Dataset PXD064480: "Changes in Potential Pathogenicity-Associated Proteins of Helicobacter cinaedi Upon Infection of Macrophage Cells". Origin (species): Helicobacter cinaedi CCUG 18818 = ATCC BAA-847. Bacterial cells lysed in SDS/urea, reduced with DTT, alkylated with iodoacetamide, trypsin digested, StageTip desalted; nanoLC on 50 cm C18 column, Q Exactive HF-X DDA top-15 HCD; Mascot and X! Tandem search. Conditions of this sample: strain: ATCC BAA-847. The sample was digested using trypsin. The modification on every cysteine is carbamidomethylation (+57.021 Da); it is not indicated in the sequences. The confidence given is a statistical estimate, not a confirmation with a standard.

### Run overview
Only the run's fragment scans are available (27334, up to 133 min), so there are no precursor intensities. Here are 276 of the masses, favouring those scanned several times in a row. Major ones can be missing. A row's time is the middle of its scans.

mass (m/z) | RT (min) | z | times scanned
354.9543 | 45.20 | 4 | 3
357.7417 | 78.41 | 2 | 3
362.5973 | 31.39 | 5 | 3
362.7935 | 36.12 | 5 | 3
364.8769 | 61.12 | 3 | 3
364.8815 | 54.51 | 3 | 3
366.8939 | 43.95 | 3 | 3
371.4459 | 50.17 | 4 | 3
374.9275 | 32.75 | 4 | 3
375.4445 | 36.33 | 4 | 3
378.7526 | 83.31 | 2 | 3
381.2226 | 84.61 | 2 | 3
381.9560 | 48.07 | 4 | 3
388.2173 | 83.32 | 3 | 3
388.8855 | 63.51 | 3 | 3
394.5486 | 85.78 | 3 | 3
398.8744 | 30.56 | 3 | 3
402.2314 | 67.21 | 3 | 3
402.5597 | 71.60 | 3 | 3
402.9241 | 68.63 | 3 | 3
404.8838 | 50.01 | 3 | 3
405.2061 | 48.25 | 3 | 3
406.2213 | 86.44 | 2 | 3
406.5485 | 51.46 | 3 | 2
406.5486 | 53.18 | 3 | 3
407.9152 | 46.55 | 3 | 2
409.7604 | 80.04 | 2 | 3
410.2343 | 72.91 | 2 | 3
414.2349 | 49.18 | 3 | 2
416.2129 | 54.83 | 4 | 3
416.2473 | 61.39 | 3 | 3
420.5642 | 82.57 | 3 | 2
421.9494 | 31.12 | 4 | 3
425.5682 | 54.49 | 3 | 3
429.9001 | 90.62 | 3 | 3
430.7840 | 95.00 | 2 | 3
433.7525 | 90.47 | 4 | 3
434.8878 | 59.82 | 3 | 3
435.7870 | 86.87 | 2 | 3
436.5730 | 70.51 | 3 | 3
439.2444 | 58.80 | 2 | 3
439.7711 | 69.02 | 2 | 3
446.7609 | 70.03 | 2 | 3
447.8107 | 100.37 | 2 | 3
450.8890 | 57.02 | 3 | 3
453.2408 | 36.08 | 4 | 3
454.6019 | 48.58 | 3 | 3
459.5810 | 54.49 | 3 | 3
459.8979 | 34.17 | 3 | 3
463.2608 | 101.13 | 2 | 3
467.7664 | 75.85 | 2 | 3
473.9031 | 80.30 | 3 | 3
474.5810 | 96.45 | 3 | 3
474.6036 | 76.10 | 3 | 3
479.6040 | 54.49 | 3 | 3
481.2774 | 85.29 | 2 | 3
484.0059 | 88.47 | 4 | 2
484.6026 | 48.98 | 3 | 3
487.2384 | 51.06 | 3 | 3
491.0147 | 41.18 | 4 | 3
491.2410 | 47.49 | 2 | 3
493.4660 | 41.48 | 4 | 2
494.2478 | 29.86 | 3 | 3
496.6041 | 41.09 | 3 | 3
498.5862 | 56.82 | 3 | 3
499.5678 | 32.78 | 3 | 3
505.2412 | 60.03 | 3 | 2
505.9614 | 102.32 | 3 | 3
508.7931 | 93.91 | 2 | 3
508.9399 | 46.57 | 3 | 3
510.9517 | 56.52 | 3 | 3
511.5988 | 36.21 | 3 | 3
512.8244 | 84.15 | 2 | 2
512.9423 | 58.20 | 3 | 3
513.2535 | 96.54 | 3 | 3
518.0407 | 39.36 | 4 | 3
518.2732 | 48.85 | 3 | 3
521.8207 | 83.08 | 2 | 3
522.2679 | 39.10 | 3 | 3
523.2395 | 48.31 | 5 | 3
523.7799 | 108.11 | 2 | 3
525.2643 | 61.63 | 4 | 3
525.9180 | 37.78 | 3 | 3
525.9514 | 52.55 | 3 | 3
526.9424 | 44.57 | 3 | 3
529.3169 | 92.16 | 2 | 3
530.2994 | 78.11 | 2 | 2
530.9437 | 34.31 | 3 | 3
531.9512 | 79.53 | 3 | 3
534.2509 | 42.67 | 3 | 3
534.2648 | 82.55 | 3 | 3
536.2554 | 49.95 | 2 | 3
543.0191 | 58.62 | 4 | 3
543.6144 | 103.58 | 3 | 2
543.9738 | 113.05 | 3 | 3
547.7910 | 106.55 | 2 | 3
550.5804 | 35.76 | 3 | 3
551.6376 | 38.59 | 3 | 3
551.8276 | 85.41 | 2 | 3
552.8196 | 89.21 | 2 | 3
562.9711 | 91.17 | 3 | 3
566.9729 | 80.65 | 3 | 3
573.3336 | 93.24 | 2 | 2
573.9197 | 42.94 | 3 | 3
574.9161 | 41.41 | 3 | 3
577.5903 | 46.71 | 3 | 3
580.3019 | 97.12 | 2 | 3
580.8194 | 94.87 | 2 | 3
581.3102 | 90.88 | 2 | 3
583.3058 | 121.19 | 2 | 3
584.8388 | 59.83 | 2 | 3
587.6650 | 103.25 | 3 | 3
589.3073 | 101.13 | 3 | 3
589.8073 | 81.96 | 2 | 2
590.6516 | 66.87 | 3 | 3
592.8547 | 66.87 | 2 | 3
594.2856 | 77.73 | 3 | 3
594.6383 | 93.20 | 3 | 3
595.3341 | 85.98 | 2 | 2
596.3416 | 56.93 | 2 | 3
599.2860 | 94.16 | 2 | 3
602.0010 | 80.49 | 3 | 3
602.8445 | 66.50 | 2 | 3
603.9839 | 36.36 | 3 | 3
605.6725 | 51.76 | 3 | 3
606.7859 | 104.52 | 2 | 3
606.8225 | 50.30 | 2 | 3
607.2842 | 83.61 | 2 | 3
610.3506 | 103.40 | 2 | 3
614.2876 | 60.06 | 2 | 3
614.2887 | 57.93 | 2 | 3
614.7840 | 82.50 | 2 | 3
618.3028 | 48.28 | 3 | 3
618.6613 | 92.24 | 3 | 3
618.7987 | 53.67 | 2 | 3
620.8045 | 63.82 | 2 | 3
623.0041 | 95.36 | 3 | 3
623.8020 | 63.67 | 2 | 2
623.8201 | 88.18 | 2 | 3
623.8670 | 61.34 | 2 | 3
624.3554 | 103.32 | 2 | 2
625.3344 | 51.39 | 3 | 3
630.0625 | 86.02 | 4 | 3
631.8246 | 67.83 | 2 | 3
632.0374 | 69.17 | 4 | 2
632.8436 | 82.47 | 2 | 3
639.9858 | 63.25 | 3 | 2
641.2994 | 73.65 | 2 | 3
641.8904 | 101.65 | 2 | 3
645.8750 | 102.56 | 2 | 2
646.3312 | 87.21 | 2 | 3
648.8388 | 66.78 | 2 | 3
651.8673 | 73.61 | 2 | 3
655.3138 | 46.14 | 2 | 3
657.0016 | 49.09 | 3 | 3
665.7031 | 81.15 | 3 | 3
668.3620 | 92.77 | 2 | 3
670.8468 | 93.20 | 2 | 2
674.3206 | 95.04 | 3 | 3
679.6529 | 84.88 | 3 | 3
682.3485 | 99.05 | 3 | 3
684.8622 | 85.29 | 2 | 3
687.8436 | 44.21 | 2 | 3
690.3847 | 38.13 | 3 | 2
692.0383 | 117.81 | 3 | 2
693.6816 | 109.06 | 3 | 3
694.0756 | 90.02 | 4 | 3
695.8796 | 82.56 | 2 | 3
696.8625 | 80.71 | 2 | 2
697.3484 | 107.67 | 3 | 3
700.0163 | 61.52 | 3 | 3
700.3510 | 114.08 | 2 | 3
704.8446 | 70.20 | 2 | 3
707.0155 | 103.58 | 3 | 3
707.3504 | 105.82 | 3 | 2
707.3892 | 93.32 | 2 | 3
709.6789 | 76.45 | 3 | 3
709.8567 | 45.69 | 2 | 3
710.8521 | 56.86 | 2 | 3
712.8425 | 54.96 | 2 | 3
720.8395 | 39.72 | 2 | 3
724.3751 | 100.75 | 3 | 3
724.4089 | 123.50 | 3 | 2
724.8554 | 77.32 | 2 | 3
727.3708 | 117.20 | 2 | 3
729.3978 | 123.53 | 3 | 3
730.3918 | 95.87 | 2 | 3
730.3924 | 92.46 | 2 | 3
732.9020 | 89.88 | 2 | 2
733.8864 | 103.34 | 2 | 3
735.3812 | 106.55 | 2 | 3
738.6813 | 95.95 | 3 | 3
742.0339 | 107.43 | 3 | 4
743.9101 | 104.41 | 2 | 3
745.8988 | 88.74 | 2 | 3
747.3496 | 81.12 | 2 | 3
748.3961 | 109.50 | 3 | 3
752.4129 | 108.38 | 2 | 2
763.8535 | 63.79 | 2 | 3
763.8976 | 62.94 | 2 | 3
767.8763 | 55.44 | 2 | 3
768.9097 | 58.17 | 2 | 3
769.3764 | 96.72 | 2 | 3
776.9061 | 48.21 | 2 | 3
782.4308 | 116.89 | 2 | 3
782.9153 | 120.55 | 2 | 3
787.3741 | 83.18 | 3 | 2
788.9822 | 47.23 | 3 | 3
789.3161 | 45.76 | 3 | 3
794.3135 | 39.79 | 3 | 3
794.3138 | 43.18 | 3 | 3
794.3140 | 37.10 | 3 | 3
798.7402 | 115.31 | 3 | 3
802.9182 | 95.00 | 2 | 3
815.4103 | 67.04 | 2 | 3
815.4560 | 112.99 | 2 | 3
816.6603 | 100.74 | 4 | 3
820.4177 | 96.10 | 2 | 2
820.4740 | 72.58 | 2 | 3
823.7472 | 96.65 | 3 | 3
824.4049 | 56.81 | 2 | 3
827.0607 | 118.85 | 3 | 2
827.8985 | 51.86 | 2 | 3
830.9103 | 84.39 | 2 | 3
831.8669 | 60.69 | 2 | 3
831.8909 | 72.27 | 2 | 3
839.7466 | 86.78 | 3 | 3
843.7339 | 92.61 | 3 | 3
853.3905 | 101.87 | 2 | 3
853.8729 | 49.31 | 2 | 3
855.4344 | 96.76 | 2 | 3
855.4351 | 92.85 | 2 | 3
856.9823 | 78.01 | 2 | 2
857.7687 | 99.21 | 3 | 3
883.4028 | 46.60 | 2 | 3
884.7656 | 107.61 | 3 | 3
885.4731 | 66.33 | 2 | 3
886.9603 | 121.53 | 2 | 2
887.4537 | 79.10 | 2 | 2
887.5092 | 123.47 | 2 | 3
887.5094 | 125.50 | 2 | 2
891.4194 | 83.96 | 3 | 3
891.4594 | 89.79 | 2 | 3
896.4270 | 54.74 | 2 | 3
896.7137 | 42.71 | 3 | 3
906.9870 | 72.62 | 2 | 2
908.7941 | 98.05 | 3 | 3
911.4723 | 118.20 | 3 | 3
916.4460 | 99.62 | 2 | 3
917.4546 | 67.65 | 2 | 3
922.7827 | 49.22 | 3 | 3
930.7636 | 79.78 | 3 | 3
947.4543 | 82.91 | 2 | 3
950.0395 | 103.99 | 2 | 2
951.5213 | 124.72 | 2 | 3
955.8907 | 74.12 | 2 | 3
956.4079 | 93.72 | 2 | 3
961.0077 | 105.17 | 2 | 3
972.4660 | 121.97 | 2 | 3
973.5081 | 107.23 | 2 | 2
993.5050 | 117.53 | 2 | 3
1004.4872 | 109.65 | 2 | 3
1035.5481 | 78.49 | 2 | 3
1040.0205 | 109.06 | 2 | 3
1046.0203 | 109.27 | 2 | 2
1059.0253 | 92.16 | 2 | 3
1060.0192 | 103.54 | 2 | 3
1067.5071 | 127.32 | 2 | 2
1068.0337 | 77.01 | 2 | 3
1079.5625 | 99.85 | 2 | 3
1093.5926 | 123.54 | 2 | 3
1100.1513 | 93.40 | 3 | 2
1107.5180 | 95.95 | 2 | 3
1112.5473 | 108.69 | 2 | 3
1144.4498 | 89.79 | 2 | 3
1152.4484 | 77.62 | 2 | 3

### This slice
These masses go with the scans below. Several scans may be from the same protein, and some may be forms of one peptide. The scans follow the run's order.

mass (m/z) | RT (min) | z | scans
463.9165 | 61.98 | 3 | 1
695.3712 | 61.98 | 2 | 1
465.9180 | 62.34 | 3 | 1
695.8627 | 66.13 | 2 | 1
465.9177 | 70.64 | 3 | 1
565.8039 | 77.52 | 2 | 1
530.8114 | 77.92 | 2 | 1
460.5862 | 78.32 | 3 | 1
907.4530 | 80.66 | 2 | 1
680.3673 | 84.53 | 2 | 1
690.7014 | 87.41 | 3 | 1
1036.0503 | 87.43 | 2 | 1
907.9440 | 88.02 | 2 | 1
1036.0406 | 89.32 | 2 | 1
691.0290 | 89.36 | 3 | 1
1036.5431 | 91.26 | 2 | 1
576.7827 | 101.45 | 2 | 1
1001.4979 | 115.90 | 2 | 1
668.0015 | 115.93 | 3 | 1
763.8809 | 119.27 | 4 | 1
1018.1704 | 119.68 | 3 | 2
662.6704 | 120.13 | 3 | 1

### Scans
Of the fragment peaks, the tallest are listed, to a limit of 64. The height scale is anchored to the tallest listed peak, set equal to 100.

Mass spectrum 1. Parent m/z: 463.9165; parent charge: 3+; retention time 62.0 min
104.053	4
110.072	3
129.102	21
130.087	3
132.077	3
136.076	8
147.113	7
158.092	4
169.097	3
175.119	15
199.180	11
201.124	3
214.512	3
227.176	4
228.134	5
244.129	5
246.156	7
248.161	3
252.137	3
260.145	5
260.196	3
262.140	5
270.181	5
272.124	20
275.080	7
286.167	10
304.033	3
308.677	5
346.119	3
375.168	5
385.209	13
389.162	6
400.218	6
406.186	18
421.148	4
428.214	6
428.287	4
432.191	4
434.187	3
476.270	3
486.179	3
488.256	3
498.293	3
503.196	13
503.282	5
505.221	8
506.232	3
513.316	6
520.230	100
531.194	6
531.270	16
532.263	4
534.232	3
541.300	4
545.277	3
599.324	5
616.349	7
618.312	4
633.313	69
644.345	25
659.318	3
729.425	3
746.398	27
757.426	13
Peptide candidates:
1. MKDGVILINCAR (confidence 98%)
Assignments:
ion	m/z
imm M	104.053
y1-NH3	158.092
y1	175.119
int(IL-CO)	199.180
int(IL)	227.176
int(IN)	228.134
int(KD)	244.129
y2	246.156
b2	260.145
int(GVI)	270.181
int(DGV)	272.124
int(NC)	275.080
int(NCA)	346.119
b3	375.168
int(DGVI)	385.209
y3-NH3	389.162
int(KDGV)	400.218
y3	406.186
b4	432.191
y4	520.230
a6	616.349
y5	633.313
b6	644.345
y6	746.398
b7	757.426

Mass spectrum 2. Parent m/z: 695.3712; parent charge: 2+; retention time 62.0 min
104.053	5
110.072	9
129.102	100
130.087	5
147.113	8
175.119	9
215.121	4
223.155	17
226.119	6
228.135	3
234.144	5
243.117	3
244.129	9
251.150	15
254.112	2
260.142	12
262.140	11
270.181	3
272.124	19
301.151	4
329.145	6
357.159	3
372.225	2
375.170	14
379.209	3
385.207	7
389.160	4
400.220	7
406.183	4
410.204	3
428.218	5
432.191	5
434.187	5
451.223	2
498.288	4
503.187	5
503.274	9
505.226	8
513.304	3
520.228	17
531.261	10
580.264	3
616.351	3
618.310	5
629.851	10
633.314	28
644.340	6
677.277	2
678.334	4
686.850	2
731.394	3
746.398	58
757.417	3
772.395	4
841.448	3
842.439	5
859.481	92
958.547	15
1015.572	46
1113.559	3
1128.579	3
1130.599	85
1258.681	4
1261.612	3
Same neutral mass as scan 1, at another charge and at about the same time. Shared peaks include scan 1's b3, b4, b6, y1, y3, y4, y5 and y6.
Peptide candidates:
1. MKDGVILINCAR (confidence 99%)
Assignments:
ion	m/z
imm M	104.053
y1	175.119
int(IN)	228.135
b2-NH3	243.117
int(KD)	244.129
b2	260.142
int(GVI)	270.181
int(DGV)	272.124
b3-H2O	357.159
b3	375.170
int(DGVI)	385.207
y3-NH3	389.160
int(KDGV)	400.220
y3	406.183
b4	432.191
y4	520.228
b5	531.261
a6	616.351
y11++	629.851
y5	633.314
b6	644.340
parent-NH3++	686.850
y6	746.398
y7	859.481
y8	958.547
y9	1015.572
y10-NH3	1113.559
y10	1130.599
y11	1258.681
Probably mixed in: KGDMVQIIAGDDK (2+), giving y1 147.113, y2 262.140, b3 301.151, y4 434.187, y5 505.226, y6 618.310, y7 731.394, y12 1261.612

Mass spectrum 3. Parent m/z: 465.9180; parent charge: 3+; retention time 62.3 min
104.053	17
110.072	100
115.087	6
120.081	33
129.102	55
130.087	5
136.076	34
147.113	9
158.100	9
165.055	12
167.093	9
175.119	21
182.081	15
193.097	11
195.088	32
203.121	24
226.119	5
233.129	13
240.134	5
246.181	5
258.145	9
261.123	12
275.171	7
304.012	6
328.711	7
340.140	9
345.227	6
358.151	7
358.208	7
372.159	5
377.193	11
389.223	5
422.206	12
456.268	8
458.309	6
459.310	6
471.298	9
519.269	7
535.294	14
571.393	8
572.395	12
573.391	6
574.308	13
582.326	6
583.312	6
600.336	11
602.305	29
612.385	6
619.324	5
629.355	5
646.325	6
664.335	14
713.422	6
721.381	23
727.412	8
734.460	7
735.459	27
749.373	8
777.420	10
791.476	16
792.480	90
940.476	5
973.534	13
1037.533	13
Peptide candidates:
1. MVKPYLELM[Oxidation]QK (confidence 99%)
Assignments:
ion	m/z
imm M	104.053
y1-H2O	129.102
y1-NH3	130.087
imm Y	136.076
y1	147.113
a2	203.121
y2-NH3	258.145
y2	275.171
y3-CH4SO	358.208
y3	422.206
b4	456.268
y8++	519.269
y4	535.294
y9-H2O++	574.308
y9++	583.312
y5-CH4SO	600.336
b5-NH3	602.305
b5	619.324
y5-H2O	646.325
y5	664.335
y6-CH4SO	713.422
y6	777.420
y7	940.476
y8-CH4SO	973.534
y8	1037.533

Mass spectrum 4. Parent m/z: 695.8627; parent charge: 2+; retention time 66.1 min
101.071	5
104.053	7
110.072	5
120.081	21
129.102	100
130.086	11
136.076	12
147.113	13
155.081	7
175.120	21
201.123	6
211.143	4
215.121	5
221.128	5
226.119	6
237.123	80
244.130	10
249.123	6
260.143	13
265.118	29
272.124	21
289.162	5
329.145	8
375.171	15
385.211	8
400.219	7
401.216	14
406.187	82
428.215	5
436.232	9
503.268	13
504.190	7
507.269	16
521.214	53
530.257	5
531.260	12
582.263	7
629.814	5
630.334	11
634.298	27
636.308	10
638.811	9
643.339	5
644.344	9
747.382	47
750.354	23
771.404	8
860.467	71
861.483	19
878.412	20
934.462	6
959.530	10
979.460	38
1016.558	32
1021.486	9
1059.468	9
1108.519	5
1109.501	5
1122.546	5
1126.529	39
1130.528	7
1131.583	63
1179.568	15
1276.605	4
Compared with scan 2, the neutral mass is about 0.98 Da heavier. Recurring here: that scan's b2, b3, b5, b6, y1 and y3. Moved by the same mass: that scan's y4 to 521.214, y5 to 634.298, y6 to 747.382, y7 to 860.467, y8 to 959.530.
Peptide candidates:
1. MKDGVILIN[Deamidated]CAR (confidence 99%)
Assignments:
ion	m/z
imm M	104.053
y1	175.120
int(KD)	244.130
b2	260.143
int(DGV)	272.124
b3	375.171
int(DGVI)	385.211
int(KDGV)	400.219
y3	406.187
a5	503.268
y4-NH3	504.190
y4	521.214
b5	531.260
y5	634.298
b6	644.344
y6	747.382
y7	860.467
y8	959.530
y9	1016.558
y10	1131.583

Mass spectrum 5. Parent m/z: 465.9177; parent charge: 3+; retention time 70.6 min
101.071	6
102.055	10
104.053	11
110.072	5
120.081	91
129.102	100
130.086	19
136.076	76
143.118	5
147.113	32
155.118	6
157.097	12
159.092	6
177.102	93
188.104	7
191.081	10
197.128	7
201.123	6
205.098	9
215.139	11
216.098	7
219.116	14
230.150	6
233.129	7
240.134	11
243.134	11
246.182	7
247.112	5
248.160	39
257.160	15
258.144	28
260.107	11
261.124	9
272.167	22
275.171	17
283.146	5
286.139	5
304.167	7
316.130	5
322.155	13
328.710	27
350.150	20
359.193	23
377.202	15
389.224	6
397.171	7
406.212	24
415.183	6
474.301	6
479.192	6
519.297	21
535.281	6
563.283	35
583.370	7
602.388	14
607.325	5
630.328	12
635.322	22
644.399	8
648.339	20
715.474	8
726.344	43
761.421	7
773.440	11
Peptide candidates:
1. M[Oxidation]VKPYLELMQK (confidence 99%)
Assignments:
ion	m/z
imm Q	101.071
imm E	102.055
imm M	104.053
y1-H2O	129.102
y1-NH3	130.086
imm Y	136.076
y1	147.113
b3++	188.104
a2	219.116
b2	247.112
y2-H2O	257.160
y2-NH3	258.144
y2	275.171
y3	406.212
y4	519.297
a5	607.325
y5-H2O	630.328
b5	635.322
y5	648.339
y6	761.421

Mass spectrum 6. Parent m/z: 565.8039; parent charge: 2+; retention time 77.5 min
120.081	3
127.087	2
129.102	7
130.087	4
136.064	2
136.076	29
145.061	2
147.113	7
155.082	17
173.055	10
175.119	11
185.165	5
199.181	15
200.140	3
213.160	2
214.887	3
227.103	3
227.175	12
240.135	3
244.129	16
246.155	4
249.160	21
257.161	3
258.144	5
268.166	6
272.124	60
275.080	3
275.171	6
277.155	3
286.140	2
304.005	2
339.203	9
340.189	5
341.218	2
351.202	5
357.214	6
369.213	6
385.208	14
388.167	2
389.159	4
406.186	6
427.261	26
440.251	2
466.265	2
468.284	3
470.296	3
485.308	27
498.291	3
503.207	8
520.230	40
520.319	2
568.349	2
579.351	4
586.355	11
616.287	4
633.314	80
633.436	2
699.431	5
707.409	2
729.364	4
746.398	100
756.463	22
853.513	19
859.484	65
Compared with scan 1, the neutral mass is about 259.13 Da lighter. Shared peaks include that scan's y1, y2, y3, y4, y5 and y6. Moved by the same mass: scan 1's b4 to 173.055 (b2 here), b6 to 385.208 (b4 here), b7 to 498.291 (b5 here).
Peptide candidates:
1. DGVILINCAR (confidence 99%)
Assignments:
ion	m/z
a2	145.061
b2	173.055
y1	175.119
int(VI-CO)	185.165
int(IL-CO)	199.181
int(VI)	213.160
int(IL)	227.175
a3	244.129
y2	246.155
b3	272.124
int(NC)	275.080
int(LIN)	341.218
a4	357.214
b4	385.208
int(INC)	388.167
y3-NH3	389.159
y3	406.186
a5	470.296
b5	498.291
y4-NH3	503.207
y4	520.230
y5-NH3	616.287
y5	633.314
b7-H2O	707.409
y6-NH3	729.364
y6	746.398
y7	859.484
Probably mixed in: LYPGITPLQK (2+), giving y1 147.113, y2 275.171, b2 277.155, y4 485.308, y5 586.355, y7 756.463, y8 853.513

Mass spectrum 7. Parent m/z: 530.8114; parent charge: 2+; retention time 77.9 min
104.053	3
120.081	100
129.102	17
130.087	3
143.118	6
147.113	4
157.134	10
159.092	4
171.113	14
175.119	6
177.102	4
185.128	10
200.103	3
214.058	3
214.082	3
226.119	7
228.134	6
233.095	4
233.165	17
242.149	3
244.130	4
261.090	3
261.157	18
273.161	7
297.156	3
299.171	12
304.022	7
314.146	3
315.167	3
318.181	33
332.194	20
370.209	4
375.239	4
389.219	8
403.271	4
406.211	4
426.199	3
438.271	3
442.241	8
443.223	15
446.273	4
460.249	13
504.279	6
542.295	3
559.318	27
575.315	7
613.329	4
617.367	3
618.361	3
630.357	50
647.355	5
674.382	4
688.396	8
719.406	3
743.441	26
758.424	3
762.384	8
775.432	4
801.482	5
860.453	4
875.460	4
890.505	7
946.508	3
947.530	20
Peptide candidates:
1. LGFLAVQANK (confidence 99%)
Assignments:
ion	m/z
imm F	120.081
y1-H2O	129.102
y1-NH3	130.087
a2	143.118
y1	147.113
b2	171.113
int(QA)	200.103
int(VQ)	228.134
y2-NH3	244.130
y2	261.157
int(AVQ)	299.171
int(QAN)	314.146
y3-NH3	315.167
b3	318.181
y3	332.194
int(AVQA)	370.209
int(GFLA)	389.219
y4-H2O	442.241
y4-NH3	443.223
y4	460.249
y5-NH3	542.295
y5	559.318
y6-NH3	613.329
y6	630.357
y7	743.441
y8	890.505
y9	947.530
Probably mixed in: IAIDGALCVK (2+), giving b2 185.128, y3 406.211, y6 647.355, y7 762.384, y8 875.460, y9 946.508

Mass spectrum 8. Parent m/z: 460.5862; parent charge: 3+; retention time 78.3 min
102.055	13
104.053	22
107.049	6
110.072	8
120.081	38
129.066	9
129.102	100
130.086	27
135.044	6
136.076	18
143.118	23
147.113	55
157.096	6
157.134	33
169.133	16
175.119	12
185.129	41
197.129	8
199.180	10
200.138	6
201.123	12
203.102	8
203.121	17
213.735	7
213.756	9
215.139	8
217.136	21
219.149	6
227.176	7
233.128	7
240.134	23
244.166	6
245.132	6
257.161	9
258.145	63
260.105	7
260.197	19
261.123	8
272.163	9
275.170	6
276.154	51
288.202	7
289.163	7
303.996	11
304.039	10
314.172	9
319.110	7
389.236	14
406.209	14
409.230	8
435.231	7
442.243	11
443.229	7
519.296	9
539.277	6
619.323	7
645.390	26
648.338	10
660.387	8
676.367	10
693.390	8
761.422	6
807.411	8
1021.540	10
Compared with scan 5, this peptide measures about 15.99 Da lighter. Recurring here: scan 5's y1, y2, y3, y4, y5 and y6. Moved by the same mass: that scan's b5 to 619.323.
Peptide candidates:
1. MVKPYLELMQK (confidence 99%)
Assignments:
ion	m/z
imm E	102.055
imm M	104.053
y1-H2O	129.102
y1-NH3	130.086
imm Y	136.076
y1	147.113
a2	203.121
y2-H2O	257.161
y2-NH3	258.145
y2	275.170
y3	406.209
y4	519.296
b5	619.323
y5	648.338
y6	761.422
y8	1021.540

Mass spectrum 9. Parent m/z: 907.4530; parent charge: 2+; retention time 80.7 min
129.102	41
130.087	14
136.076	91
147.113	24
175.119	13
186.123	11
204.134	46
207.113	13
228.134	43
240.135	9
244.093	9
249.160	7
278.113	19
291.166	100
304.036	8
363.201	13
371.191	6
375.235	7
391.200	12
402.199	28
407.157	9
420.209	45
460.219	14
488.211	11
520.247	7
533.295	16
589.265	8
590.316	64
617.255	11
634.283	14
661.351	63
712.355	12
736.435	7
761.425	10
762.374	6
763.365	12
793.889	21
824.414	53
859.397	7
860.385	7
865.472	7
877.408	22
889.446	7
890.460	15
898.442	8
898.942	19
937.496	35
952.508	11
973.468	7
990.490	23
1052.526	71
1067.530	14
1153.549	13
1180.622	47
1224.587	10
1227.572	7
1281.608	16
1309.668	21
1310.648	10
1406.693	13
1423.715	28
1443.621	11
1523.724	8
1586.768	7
Peptide candidates:
1. GGLYNEKDLYAGLESGK (confidence 99%)
Assignments:
ion	m/z
y1-H2O	129.102
y1-NH3	130.087
imm Y	136.076
y1	147.113
y2-H2O	186.123
y2	204.134
b3	228.134
int(NE)	244.093
int(YN)	278.113
y3	291.166
a4	363.201
int(AGLE)	371.191
b4	391.200
y4-H2O	402.199
int(YNE)	407.157
y4	420.209
b5-NH3	488.211
y5	533.295
y6	590.316
b6-NH3	617.255
b6	634.283
y7	661.351
y13++	712.355
b7	762.374
y14++	793.889
y8	824.414
b8-H2O	859.397
b8-NH3	860.385
b8	877.408
parent-H2O++	898.442
parent-NH3++	898.942
y9	937.496
b9-NH3	973.468
b9	990.490
y10	1052.526
b10	1153.549
y11	1180.622
b11	1224.587
b12	1281.608
y12	1309.668
y13-NH3	1406.693
y13	1423.715
b14	1523.724
y14	1586.768

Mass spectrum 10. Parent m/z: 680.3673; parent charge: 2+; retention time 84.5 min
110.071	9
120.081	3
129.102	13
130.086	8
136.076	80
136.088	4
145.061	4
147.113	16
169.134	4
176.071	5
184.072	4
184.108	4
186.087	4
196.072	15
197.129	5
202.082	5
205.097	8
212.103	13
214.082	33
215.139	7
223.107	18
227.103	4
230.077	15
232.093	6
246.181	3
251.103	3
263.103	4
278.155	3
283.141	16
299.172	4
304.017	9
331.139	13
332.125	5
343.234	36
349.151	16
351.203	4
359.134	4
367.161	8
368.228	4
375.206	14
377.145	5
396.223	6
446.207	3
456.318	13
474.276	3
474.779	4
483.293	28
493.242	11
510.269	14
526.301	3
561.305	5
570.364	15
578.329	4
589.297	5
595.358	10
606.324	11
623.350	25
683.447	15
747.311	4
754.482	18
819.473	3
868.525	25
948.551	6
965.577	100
Peptide candidates:
1. GSSYPNALNLPVK (confidence 99%)
Assignments:
ion	m/z
y1-H2O	129.102
y1-NH3	130.086
imm Y	136.076
b2	145.061
y1	147.113
int(PV-CO)	169.134
int(PN-CO)	184.108
int(NA)	186.087
int(PV)	197.129
int(PN)	212.103
b3-H2O	214.082
int(SY-CO)	223.107
b3	232.093
y2	246.181
int(SY)	251.103
int(PNA)	283.141
int(NAL)	299.172
y3	343.234
b4-H2O	377.145
int(PNAL)	396.223
int(YPNA)	446.207
y4	456.318
y9-NH3++	474.779
y9++	483.293
int(PNALN)	510.269
y5	570.364
int(PNALNL)	623.350
y6	683.447
y7	754.482
y8	868.525
y9-NH3	948.551
y9	965.577

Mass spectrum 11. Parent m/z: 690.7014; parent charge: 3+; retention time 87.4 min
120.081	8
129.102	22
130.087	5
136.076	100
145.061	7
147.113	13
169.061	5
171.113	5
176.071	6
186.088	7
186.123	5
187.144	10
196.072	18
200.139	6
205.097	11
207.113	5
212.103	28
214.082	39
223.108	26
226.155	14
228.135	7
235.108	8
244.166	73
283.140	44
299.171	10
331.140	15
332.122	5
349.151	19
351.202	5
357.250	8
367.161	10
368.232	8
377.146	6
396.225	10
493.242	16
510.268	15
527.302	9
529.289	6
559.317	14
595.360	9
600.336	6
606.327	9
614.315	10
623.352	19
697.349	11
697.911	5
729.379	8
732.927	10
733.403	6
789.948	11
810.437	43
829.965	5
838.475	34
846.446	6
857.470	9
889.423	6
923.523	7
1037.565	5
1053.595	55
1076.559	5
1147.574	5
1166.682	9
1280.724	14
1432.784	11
Relative to scan 10, this peptide measures about 710.36 Da heavier. Shared peaks include scan 10's b2 and y1. Shifted by that mass, divided by the ion's charge: that scan's y3 to 1053.595 (y9 here), y4 to 1166.682 (y10 here), y5 to 1280.724 (y11 here), y9++ to 838.475 (y15++ here).
Peptide candidates:
1. GSSYPNALNLPVKENELPK (confidence 99%)
Assignments:
ion	m/z
y1-H2O	129.102
y1-NH3	130.087
imm Y	136.076
b2	145.061
y1	147.113
int(NA)	186.088
int(LN-CO)	200.139
int(PN)	212.103
b3-H2O	214.082
y2-H2O	226.155
int(LN)	228.135
y2	244.166
int(PNA)	283.140
int(NAL)	299.171
y3	357.250
b4-H2O	377.146
int(PNAL)	396.225
int(PNALN)	510.268
y9++	527.302
y5	600.336
int(PNALNL)	623.352
int(PVKENE)	697.349
y6	729.379
y13++	732.927
y14++	789.948
y15-NH3++	829.965
y15++	838.475
y7	857.470
y9	1053.595
y10	1166.682
y11	1280.724

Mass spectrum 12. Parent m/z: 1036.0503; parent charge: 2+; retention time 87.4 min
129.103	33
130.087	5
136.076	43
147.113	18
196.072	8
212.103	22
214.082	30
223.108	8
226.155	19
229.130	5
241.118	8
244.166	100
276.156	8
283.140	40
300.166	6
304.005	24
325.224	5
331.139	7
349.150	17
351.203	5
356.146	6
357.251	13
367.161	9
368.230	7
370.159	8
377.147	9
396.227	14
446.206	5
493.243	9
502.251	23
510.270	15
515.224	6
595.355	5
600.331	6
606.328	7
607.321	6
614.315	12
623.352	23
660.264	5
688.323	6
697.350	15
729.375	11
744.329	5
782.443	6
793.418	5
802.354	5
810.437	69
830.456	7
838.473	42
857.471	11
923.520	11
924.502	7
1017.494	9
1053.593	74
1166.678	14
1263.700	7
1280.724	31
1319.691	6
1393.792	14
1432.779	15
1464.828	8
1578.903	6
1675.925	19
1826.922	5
Peptide candidates:
1. GSSYPNALNLPVKENELPK via the M+1 peak (confidence 99%)
Assignments:
ion	m/z
y1-H2O	129.103
y1-NH3	130.087
imm Y	136.076
y1	147.113
int(PN)	212.103
b3-H2O	214.082
y2-H2O	226.155
y2	244.166
int(PNA)	283.140
int(PVK)	325.224
y3	357.251
b4-H2O	377.147
int(PNAL)	396.227
int(YPNA)	446.206
int(PNALN)	510.270
y5	600.331
int(PNALNL)	623.352
b7-NH3	660.264
int(PVKENE)	697.350
y6	729.375
y15++	838.473
y7	857.471
b10	1017.494
y9	1053.593
y10	1166.678
y11-NH3	1263.700
y11	1280.724
y12	1393.792
y13	1464.828
y14	1578.903
y15	1675.925
b17	1826.922

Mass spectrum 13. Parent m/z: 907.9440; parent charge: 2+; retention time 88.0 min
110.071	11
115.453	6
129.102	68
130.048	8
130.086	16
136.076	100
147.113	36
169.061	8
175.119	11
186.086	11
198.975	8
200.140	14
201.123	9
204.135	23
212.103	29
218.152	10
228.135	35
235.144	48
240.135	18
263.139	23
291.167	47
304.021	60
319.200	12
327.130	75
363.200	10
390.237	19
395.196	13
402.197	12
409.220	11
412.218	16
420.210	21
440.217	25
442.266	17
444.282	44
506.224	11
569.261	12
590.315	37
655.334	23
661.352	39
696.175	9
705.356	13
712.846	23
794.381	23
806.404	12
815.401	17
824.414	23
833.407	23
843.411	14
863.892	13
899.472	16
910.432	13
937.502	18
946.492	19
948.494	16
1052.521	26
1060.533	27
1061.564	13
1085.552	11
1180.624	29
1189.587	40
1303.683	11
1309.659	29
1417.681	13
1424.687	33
Compared with scan 9, the neutral mass is about 0.98 Da heavier. The peaks in common include that scan's y4, y6, y7, y8, y9, y10, y11 and y12. Moved by the same mass, divided by the ion's charge: scan 9's y13 to 1424.687, y13++ to 712.846, y14++ to 794.381.
Peptide candidates:
1. GGLYN[Deamidated]EKDLYAGLESGK (confidence 99%)
Assignments:
ion	m/z
y1-H2O	129.102
y1-NH3	130.086
imm Y	136.076
y1	147.113
a3	200.140
y2	204.135
b3	228.135
y3	291.167
y4-H2O	402.197
y4	420.210
b5	506.224
b10-NH3++	569.261
y6	590.315
y12++	655.334
y7	661.352
y13++	712.846
y14++	794.381
y8-H2O	806.404
y8	824.414
y9	937.502
y10	1052.521
y11	1180.624
y12	1309.659
y13	1424.687

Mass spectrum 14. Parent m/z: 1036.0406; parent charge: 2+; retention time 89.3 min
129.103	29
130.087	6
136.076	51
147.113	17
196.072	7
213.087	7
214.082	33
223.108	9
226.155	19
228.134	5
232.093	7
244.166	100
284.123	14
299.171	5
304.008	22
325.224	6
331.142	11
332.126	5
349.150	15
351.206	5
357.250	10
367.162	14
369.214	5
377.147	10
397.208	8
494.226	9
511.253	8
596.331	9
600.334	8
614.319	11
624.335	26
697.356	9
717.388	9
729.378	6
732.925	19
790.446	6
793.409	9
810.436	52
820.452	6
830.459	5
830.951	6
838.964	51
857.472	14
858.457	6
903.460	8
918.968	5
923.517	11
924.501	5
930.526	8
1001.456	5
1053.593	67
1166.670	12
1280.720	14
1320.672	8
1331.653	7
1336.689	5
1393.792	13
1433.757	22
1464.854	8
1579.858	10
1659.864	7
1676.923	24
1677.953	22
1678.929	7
Compared with scan 11, the neutral mass is about 0.98 Da heavier. Recurring here: that scan's y3, y5, y6, y7, y9, y10, y11 and y13++. Moved by the same mass, divided by the ion's charge: scan 11's y15++ to 838.964.
Peptide candidates:
1. GSSYPN[Deamidated]ALNLPVKENELPK (confidence 99%)
Assignments:
ion	m/z
y1-H2O	129.103
y1-NH3	130.087
imm Y	136.076
y1	147.113
int(PN[Deamidated])	213.087
b3-H2O	214.082
y2-H2O	226.155
int(LN)	228.134
b3	232.093
y2	244.166
int(PN[Deamidated]A)	284.123
int(ALN)	299.171
int(PVK)	325.224
y3	357.250
b4-H2O	377.147
int(PN[Deamidated]AL)	397.208
int(PN[Deamidated]ALN)	511.253
y5	600.334
int(PN[Deamidated]ALNL)	624.335
int(PVKENE)	697.356
y6	729.378
y13++	732.925
y15-NH3++	830.459
y15++	838.964
y7	857.472
b10-NH3	1001.456
y9	1053.593
y10	1166.670
y11	1280.720
y12	1393.792
y13	1464.854
y14	1579.858
y15	1676.923

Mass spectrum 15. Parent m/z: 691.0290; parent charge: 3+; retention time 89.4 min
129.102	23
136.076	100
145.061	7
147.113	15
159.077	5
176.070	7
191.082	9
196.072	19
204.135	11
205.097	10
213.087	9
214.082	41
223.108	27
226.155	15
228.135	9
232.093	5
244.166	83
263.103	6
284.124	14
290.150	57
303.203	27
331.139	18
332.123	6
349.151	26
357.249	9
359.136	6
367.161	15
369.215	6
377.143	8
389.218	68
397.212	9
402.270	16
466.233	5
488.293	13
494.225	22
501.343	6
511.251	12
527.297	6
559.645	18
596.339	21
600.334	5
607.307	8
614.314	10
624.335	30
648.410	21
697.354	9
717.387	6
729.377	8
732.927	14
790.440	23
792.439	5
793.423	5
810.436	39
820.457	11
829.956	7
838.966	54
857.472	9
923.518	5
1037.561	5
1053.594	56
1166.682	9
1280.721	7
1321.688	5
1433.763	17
The same neutral mass as scan 14, in a different charge state and at about the same time. Shared peaks include scan 14's y5, y6, y7, y9, y10, y11, y13++ and y15++.
Peptide candidates:
1. GSSYPN[Deamidated]ALNLPVKENELPK (confidence 90%)
Assignments:
ion	m/z
y1-H2O	129.102
imm Y	136.076
b2	145.061
y1	147.113
int(PN[Deamidated])	213.087
b3-H2O	214.082
y2-H2O	226.155
int(LN)	228.135
b3	232.093
y2	244.166
int(PN[Deamidated]A)	284.124
y3	357.249
b4-H2O	377.143
int(PN[Deamidated]ALN)	511.251
y9++	527.297
y5	600.334
int(PN[Deamidated]ALNL)	624.335
int(PVKENE)	697.354
y6	729.377
y13++	732.927
y14++	790.440
y15-H2O++	829.956
y15++	838.966
y7	857.472
y9	1053.594
y10	1166.682
y11	1280.721

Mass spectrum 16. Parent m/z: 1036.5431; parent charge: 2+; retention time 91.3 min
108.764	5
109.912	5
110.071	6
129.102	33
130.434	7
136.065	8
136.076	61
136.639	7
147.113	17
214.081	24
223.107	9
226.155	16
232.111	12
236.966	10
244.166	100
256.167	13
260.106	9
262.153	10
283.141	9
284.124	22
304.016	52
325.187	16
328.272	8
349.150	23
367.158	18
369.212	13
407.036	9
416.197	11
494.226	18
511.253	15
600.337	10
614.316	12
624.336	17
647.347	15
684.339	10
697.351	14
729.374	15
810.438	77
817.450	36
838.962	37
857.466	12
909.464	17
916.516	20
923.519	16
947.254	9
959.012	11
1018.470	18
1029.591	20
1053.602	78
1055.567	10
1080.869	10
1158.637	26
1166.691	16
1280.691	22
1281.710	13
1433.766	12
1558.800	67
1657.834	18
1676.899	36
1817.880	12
Peptide candidates:
1. GSSYPNALN[Deamidated]LPVKENELPK via the M+1 peak (confidence 80%)
Assignments:
ion	m/z
y1-H2O	129.102
imm Y	136.076
y1	147.113
b3-H2O	214.081
y2-H2O	226.155
y2	244.166
int(PNA)	283.141
int(PNALN[Deamidated])	511.253
y5	600.337
int(PNALN[Deamidated]L)	624.336
int(PVKENE)	697.351
y6	729.374
y15++	838.962
y7	857.466
b10	1018.470
y9	1053.602
y10	1166.691
y11	1281.710
y15	1676.899

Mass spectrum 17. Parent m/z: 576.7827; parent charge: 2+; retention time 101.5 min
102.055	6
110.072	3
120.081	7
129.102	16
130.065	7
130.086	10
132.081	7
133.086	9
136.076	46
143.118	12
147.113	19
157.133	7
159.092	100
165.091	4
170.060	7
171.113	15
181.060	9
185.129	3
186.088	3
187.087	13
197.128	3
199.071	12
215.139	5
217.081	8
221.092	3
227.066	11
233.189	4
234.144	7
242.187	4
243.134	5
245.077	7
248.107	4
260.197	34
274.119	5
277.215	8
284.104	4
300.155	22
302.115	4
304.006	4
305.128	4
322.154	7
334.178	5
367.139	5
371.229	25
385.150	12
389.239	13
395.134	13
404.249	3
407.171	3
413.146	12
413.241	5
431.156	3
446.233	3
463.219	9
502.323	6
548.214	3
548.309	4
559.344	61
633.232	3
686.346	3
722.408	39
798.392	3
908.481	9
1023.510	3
Peptide candidates:
1. EDWYGIELK (confidence 99%)
Assignments:
ion	m/z
a1	102.055
y1-H2O	129.102
y1-NH3	130.086
imm Y	136.076
int(GI-CO)	143.118
y1	147.113
imm W	159.092
int(GI)	171.113
int(IE-CO)	215.139
a2	217.081
int(YG)	221.092
b2-H2O	227.066
y2-H2O	242.187
int(IE)	243.134
b2	245.077
y2	260.197
int(DW-CO)	274.119
int(GIE)	300.155
int(DW)	302.115
int(YGI)	334.178
y3-H2O	371.229
y3	389.239
int(WYG)	407.171
b3-H2O	413.146
int(GIEL)	413.241
b3	431.156
y7-NH3++	446.233
int(YGIE)	463.219
y4	502.323
y5	559.344
b5-H2O	633.232
y6	722.408
y7	908.481
y8	1023.510

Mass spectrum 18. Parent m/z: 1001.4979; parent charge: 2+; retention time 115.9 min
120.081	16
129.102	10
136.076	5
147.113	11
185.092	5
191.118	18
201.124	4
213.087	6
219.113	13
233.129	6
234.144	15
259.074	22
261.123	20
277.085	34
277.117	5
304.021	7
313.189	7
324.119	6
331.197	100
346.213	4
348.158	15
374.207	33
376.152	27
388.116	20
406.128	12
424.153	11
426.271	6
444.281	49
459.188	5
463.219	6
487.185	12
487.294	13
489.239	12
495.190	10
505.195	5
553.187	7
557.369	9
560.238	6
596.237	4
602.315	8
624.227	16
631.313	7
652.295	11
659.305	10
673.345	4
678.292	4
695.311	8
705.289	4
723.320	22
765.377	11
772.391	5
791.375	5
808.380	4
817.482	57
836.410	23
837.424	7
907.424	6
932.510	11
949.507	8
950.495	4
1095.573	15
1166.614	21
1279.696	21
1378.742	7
Peptide candidates:
1. AFEM[Oxidation]EVLAYDPYILPSK (confidence 99%)
Assignments:
ion	m/z
imm F	120.081
y1-H2O	129.102
imm Y	136.076
y1	147.113
int(PS)	185.092
a2	191.118
int(DP)	213.087
b2	219.113
int(PY-CO)	233.129
y2	234.144
int(EM[Oxidation]-H2O)	259.074
int(PY)	261.123
int(EM[Oxidation])	277.085
int(FE)	277.117
y3-H2O	313.189
y3	331.197
b3	348.158
int(PYI)	374.207
int(M[Oxidation]EV)	376.152
int(EM[Oxidation]E-H2O)	388.116
int(EM[Oxidation]E)	406.128
int(FEM[Oxidation])	424.153
y4-H2O	426.271
y4	444.281
int(LAYD)	463.219
int(PYIL)	487.294
int(M[Oxidation]EVL)	489.239
b4	495.190
int(EM[Oxidation]EV)	505.195
y5	557.369
b5-CH4SO	560.238
a5	596.237
b5	624.227
b6-CH4SO	659.305
b6-H2O	705.289
b7-CH4SO	772.391
y7	817.482
b8	907.424
y8	932.510
y9	1095.573
y10	1166.614
y11	1279.696

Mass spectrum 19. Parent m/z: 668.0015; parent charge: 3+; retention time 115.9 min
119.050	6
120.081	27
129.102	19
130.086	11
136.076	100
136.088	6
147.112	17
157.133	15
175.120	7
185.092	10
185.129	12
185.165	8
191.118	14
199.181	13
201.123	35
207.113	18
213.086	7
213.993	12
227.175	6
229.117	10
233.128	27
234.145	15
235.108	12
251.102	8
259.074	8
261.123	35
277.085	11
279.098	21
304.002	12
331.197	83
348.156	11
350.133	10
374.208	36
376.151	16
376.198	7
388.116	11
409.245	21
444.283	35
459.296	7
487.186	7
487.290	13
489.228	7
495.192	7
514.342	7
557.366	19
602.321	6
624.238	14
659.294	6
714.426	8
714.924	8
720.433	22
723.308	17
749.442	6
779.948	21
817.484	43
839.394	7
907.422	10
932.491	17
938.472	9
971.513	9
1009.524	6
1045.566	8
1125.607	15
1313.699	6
Same neutral mass as scan 18, in a different charge state and at about the same time. Recurring here: scan 18's b5, b8, y1, y2, y3, y4, y5 and y7.
Peptide candidates:
1. AFEM[Oxidation]EVLAYDPYILPSK (confidence 99%)
Assignments:
ion	m/z
imm F	120.081
y1-H2O	129.102
y1-NH3	130.086
imm Y	136.076
y1	147.112
int(LA-CO)	157.133
int(PS)	185.092
int(LA)	185.129
a2	191.118
int(IL-CO)	199.181
int(EV-CO)	201.123
int(AY-CO)	207.113
int(DP)	213.086
int(IL)	227.175
int(EV)	229.117
int(PY-CO)	233.128
y2	234.145
int(AY)	235.108
int(YD-CO)	251.102
int(EM[Oxidation]-H2O)	259.074
int(PY)	261.123
int(EM[Oxidation])	277.085
int(YD)	279.098
y3	331.197
b3	348.156
int(AYD)	350.133
int(PYI)	374.208
int(YDP)	376.151
y7++	409.245
y4	444.283
int(PYIL)	487.290
b4	495.192
y5	557.366
b5	624.238
y6	720.433
b6	723.308
y7	817.484
b8	907.422

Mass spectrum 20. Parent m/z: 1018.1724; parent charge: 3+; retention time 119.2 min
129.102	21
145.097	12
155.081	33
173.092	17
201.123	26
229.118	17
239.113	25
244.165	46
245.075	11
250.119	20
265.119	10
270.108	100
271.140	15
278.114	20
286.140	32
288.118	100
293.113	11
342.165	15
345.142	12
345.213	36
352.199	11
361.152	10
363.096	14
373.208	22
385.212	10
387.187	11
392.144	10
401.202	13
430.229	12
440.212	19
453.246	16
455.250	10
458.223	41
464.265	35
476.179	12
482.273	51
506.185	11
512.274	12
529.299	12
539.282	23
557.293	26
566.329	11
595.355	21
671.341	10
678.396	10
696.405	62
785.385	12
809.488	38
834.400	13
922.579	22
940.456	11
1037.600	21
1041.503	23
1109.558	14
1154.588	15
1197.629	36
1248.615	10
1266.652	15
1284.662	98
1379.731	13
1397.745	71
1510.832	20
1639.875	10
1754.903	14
Peptide candidates:
1. ATDLGVNYTTNFDEILSCDIITIHTPK via the M+1 peak (confidence 99%)
Assignments:
ion	m/z
y1-H2O	129.102
a2	145.097
b2-H2O	155.081
b2	173.092
int(LS)	201.123
int(DL)	229.118
int(HT)	239.113
y2	244.165
int(DE)	245.075
int(NY-CO)	250.119
int(YT)	265.119
b3-H2O	270.108
int(GVN)	271.140
int(NY)	278.114
int(DLG)	286.140
b3	288.118
y3	345.213
int(TIH)	352.199
int(LSC)	361.152
int(SCD)	363.096
a4	373.208
int(TDLG)	387.187
int(FDE)	392.144
b4	401.202
a5	430.229
b5-H2O	440.212
int(TIHT)	453.246
b5	458.223
y4-H2O	464.265
int(LSCD)	476.179
y4	482.273
int(NFDE)	506.185
a6	529.299
b6-H2O	539.282
b6	557.293
y5	595.355
b7	671.341
y6-H2O	678.396
y6	696.405
y7	809.488
b8	834.400
y8	922.579
y9	1037.600
y19++	1109.558
y10	1197.629
y11-H2O	1266.652
y11	1284.662
y12-H2O	1379.731
y12	1397.745
y13	1510.832
y14	1639.875
y15	1754.903

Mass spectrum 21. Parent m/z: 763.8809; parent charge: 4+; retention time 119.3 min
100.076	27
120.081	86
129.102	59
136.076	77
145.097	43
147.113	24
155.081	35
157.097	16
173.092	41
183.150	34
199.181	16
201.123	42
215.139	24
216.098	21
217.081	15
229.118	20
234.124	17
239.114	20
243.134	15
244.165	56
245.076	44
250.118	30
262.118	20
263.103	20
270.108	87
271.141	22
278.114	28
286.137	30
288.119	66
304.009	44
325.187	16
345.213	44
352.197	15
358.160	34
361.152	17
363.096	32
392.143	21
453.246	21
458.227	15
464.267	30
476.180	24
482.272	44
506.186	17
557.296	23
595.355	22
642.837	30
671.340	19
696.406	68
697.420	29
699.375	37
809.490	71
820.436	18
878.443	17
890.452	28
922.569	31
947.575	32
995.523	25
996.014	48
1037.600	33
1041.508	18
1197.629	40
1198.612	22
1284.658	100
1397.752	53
Peptide candidates:
1. ATDLGVNYTTNFDEILSCDIITIHTPK via the M+1 peak (confidence 98%)
Assignments:
ion	m/z
imm F	120.081
y1-H2O	129.102
imm Y	136.076
a2	145.097
y1	147.113
b2-H2O	155.081
int(GV)	157.097
b2	173.092
int(LS)	201.123
int(IT)	215.139
int(TN)	216.098
int(TD)	217.081
int(DL)	229.118
int(NF-CO)	234.124
int(HT)	239.114
int(EI)	243.134
y2	244.165
int(DE)	245.076
int(NY-CO)	250.118
int(NF)	262.118
int(FD)	263.103
b3-H2O	270.108
int(GVN)	271.141
int(NY)	278.114
int(DLG)	286.137
b3	288.119
y3	345.213
int(TIH)	352.197
int(DEI)	358.160
int(LSC)	361.152
int(SCD)	363.096
int(FDE)	392.143
int(TIHT)	453.246
b5	458.227
y4-H2O	464.267
int(LSCD)	476.180
y4	482.272
int(NFDE)	506.186
b6	557.296
y5	595.355
y11++	642.837
b7	671.340
y6	696.406
y12++	699.375
y7	809.490
y14++	820.436
y8	922.569
y9	1037.600
y10	1197.629
y11	1284.658
y12	1397.752

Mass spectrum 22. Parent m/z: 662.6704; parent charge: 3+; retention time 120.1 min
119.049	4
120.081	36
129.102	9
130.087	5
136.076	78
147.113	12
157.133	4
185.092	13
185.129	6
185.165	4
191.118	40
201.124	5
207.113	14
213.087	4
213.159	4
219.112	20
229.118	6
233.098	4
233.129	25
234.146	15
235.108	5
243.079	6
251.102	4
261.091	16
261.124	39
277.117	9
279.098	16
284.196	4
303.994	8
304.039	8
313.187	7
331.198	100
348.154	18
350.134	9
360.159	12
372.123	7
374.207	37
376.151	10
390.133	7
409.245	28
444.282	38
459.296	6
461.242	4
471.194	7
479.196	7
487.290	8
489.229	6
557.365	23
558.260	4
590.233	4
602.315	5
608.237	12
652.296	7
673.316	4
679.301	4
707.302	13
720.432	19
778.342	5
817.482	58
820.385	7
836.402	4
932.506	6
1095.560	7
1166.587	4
Compared with scan 18, this peptide measures about 15.99 Da lighter. Shared peaks include that scan's y1, y2, y3, y4, y5, y7, y8 and y9. Moved by the same mass: that scan's b4 to 479.196, b5 to 608.237.
Peptide candidates:
1. AFEMEVLAYDPYILPSK (confidence 99%)
Assignments:
ion	m/z
imm F	120.081
y1-H2O	129.102
y1-NH3	130.087
imm Y	136.076
y1	147.113
int(LA-CO)	157.133
int(PS)	185.092
int(LA)	185.129
int(VL-CO)	185.165
a2	191.118
int(EV-CO)	201.124
int(AY-CO)	207.113
int(DP)	213.087
int(VL)	213.159
b2	219.112
int(EV)	229.118
int(PY-CO)	233.129
y2	234.146
int(AY)	235.108
int(EM-H2O)	243.079
int(YD-CO)	251.102
int(EM)	261.091
int(PY)	261.124
int(FE)	277.117
int(YD)	279.098
int(VLA)	284.196
y3-H2O	313.187
y3	331.198
b3	348.154
int(AYD)	350.134
int(MEV)	360.159
int(EME-H2O)	372.123
int(PYI)	374.207
int(YDP)	376.151
int(EME)	390.133
y7++	409.245
y4	444.282
b4	479.196
int(PYIL)	487.290
y5	557.365
b5-H2O	590.233
b5	608.237
b6	707.302
y6	720.432
y7	817.482
b7	820.385
y8	932.506
y9	1095.560

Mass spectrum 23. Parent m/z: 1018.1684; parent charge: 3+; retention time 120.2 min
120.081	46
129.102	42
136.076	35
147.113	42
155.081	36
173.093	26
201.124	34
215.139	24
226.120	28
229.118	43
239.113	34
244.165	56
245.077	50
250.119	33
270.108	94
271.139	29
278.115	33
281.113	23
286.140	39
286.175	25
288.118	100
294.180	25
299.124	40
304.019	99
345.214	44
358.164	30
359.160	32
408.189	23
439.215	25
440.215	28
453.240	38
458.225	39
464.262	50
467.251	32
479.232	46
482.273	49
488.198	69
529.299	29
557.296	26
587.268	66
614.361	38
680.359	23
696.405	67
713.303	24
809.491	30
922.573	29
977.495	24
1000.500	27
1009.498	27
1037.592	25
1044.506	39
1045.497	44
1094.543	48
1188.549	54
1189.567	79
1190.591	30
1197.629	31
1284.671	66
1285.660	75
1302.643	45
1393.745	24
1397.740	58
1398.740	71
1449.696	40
Peptide candidates:
1. ATDLGVNYTTN[Deamidated]FDEILSCDIITIHTPK (confidence 40%)
2. ATDLGVN[Deamidated]YTTNFDEILSCDIITIHTPK (confidence 25%)
3. ATDLGVNYTTNFDEILSCDIITIHTPK via the M+1 peak (confidence 25%)
Assignments (top candidate):
ion	m/z
imm F	120.081
y1-H2O	129.102
imm Y	136.076
y1	147.113
b2-H2O	155.081
b2	173.093
y2	244.165
b3-H2O	270.108
int(GVN)	271.139
int(DLG)	286.140
b3	288.118
y3	345.214
int(DEI)	358.164
b5-H2O	440.215
b5	458.225
y4-H2O	464.262
y4	482.273
a6	529.299
b6	557.296
y6	696.405
y7	809.491
y8	922.573
y17-NH3++	1000.500
y9	1037.592
y10	1197.629
y11	1284.671
y12	1397.740
y12 13C	1398.740

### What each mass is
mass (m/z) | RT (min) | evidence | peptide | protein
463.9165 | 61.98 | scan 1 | MKDGVILINCAR | serA
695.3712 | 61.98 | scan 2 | MKDGVILINCAR | serA
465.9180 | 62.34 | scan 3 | MVKPYLELM[Oxidation]QK | serA
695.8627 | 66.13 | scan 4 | MKDGVILIN[Deamidated]CAR | serA
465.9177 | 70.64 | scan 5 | M[Oxidation]VKPYLELMQK | serA
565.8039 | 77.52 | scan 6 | DGVILINCAR | serA
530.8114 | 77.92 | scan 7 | LGFLAVQANK | serA
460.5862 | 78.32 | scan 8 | MVKPYLELMQK | serA
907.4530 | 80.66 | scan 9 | GGLYNEKDLYAGLESGK | serA
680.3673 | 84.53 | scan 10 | GSSYPNALNLPVK | serA
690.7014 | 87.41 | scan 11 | GSSYPNALNLPVKENELPK | serA
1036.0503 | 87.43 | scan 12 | GSSYPNALNLPVKENELPK via the M+1 peak | serA
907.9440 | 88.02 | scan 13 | GGLYN[Deamidated]EKDLYAGLESGK | serA
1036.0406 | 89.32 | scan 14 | GSSYPN[Deamidated]ALNLPVKENELPK | serA
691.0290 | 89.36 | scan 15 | GSSYPN[Deamidated]ALNLPVKENELPK | serA
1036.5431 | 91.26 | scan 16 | GSSYPNALN[Deamidated]LPVKENELPK via the M+1 peak (uncertain) | serA, if the peptide is right
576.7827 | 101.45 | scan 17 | EDWYGIELK | serA
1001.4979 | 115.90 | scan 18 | AFEM[Oxidation]EVLAYDPYILPSK | serA
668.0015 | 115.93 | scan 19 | AFEM[Oxidation]EVLAYDPYILPSK | serA
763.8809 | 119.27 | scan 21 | ATDLGVNYTTNFDEILSCDIITIHTPK via the M+1 peak | serA
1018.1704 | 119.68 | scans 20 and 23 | ATDLGVNYTTNFDEILSCDIITIHTPK via the M+1 peak | serA
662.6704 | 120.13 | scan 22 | AFEMEVLAYDPYILPSK | serA

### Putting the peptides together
- Scans 1, 2, 3, 4, 5, 6, 7, 8, 9, 10, 11, 12, 13, 14, 15, 17, 18, 19, 20, 21, 22 and 23: 10 peptides of D-3-phosphoglycerate dehydrogenase (serA, A0AAI8MLS1). These scans cover residues 134-142, 164-207, 223-251 and 307-346 of its 526 residues. Scan 16 may belong here too.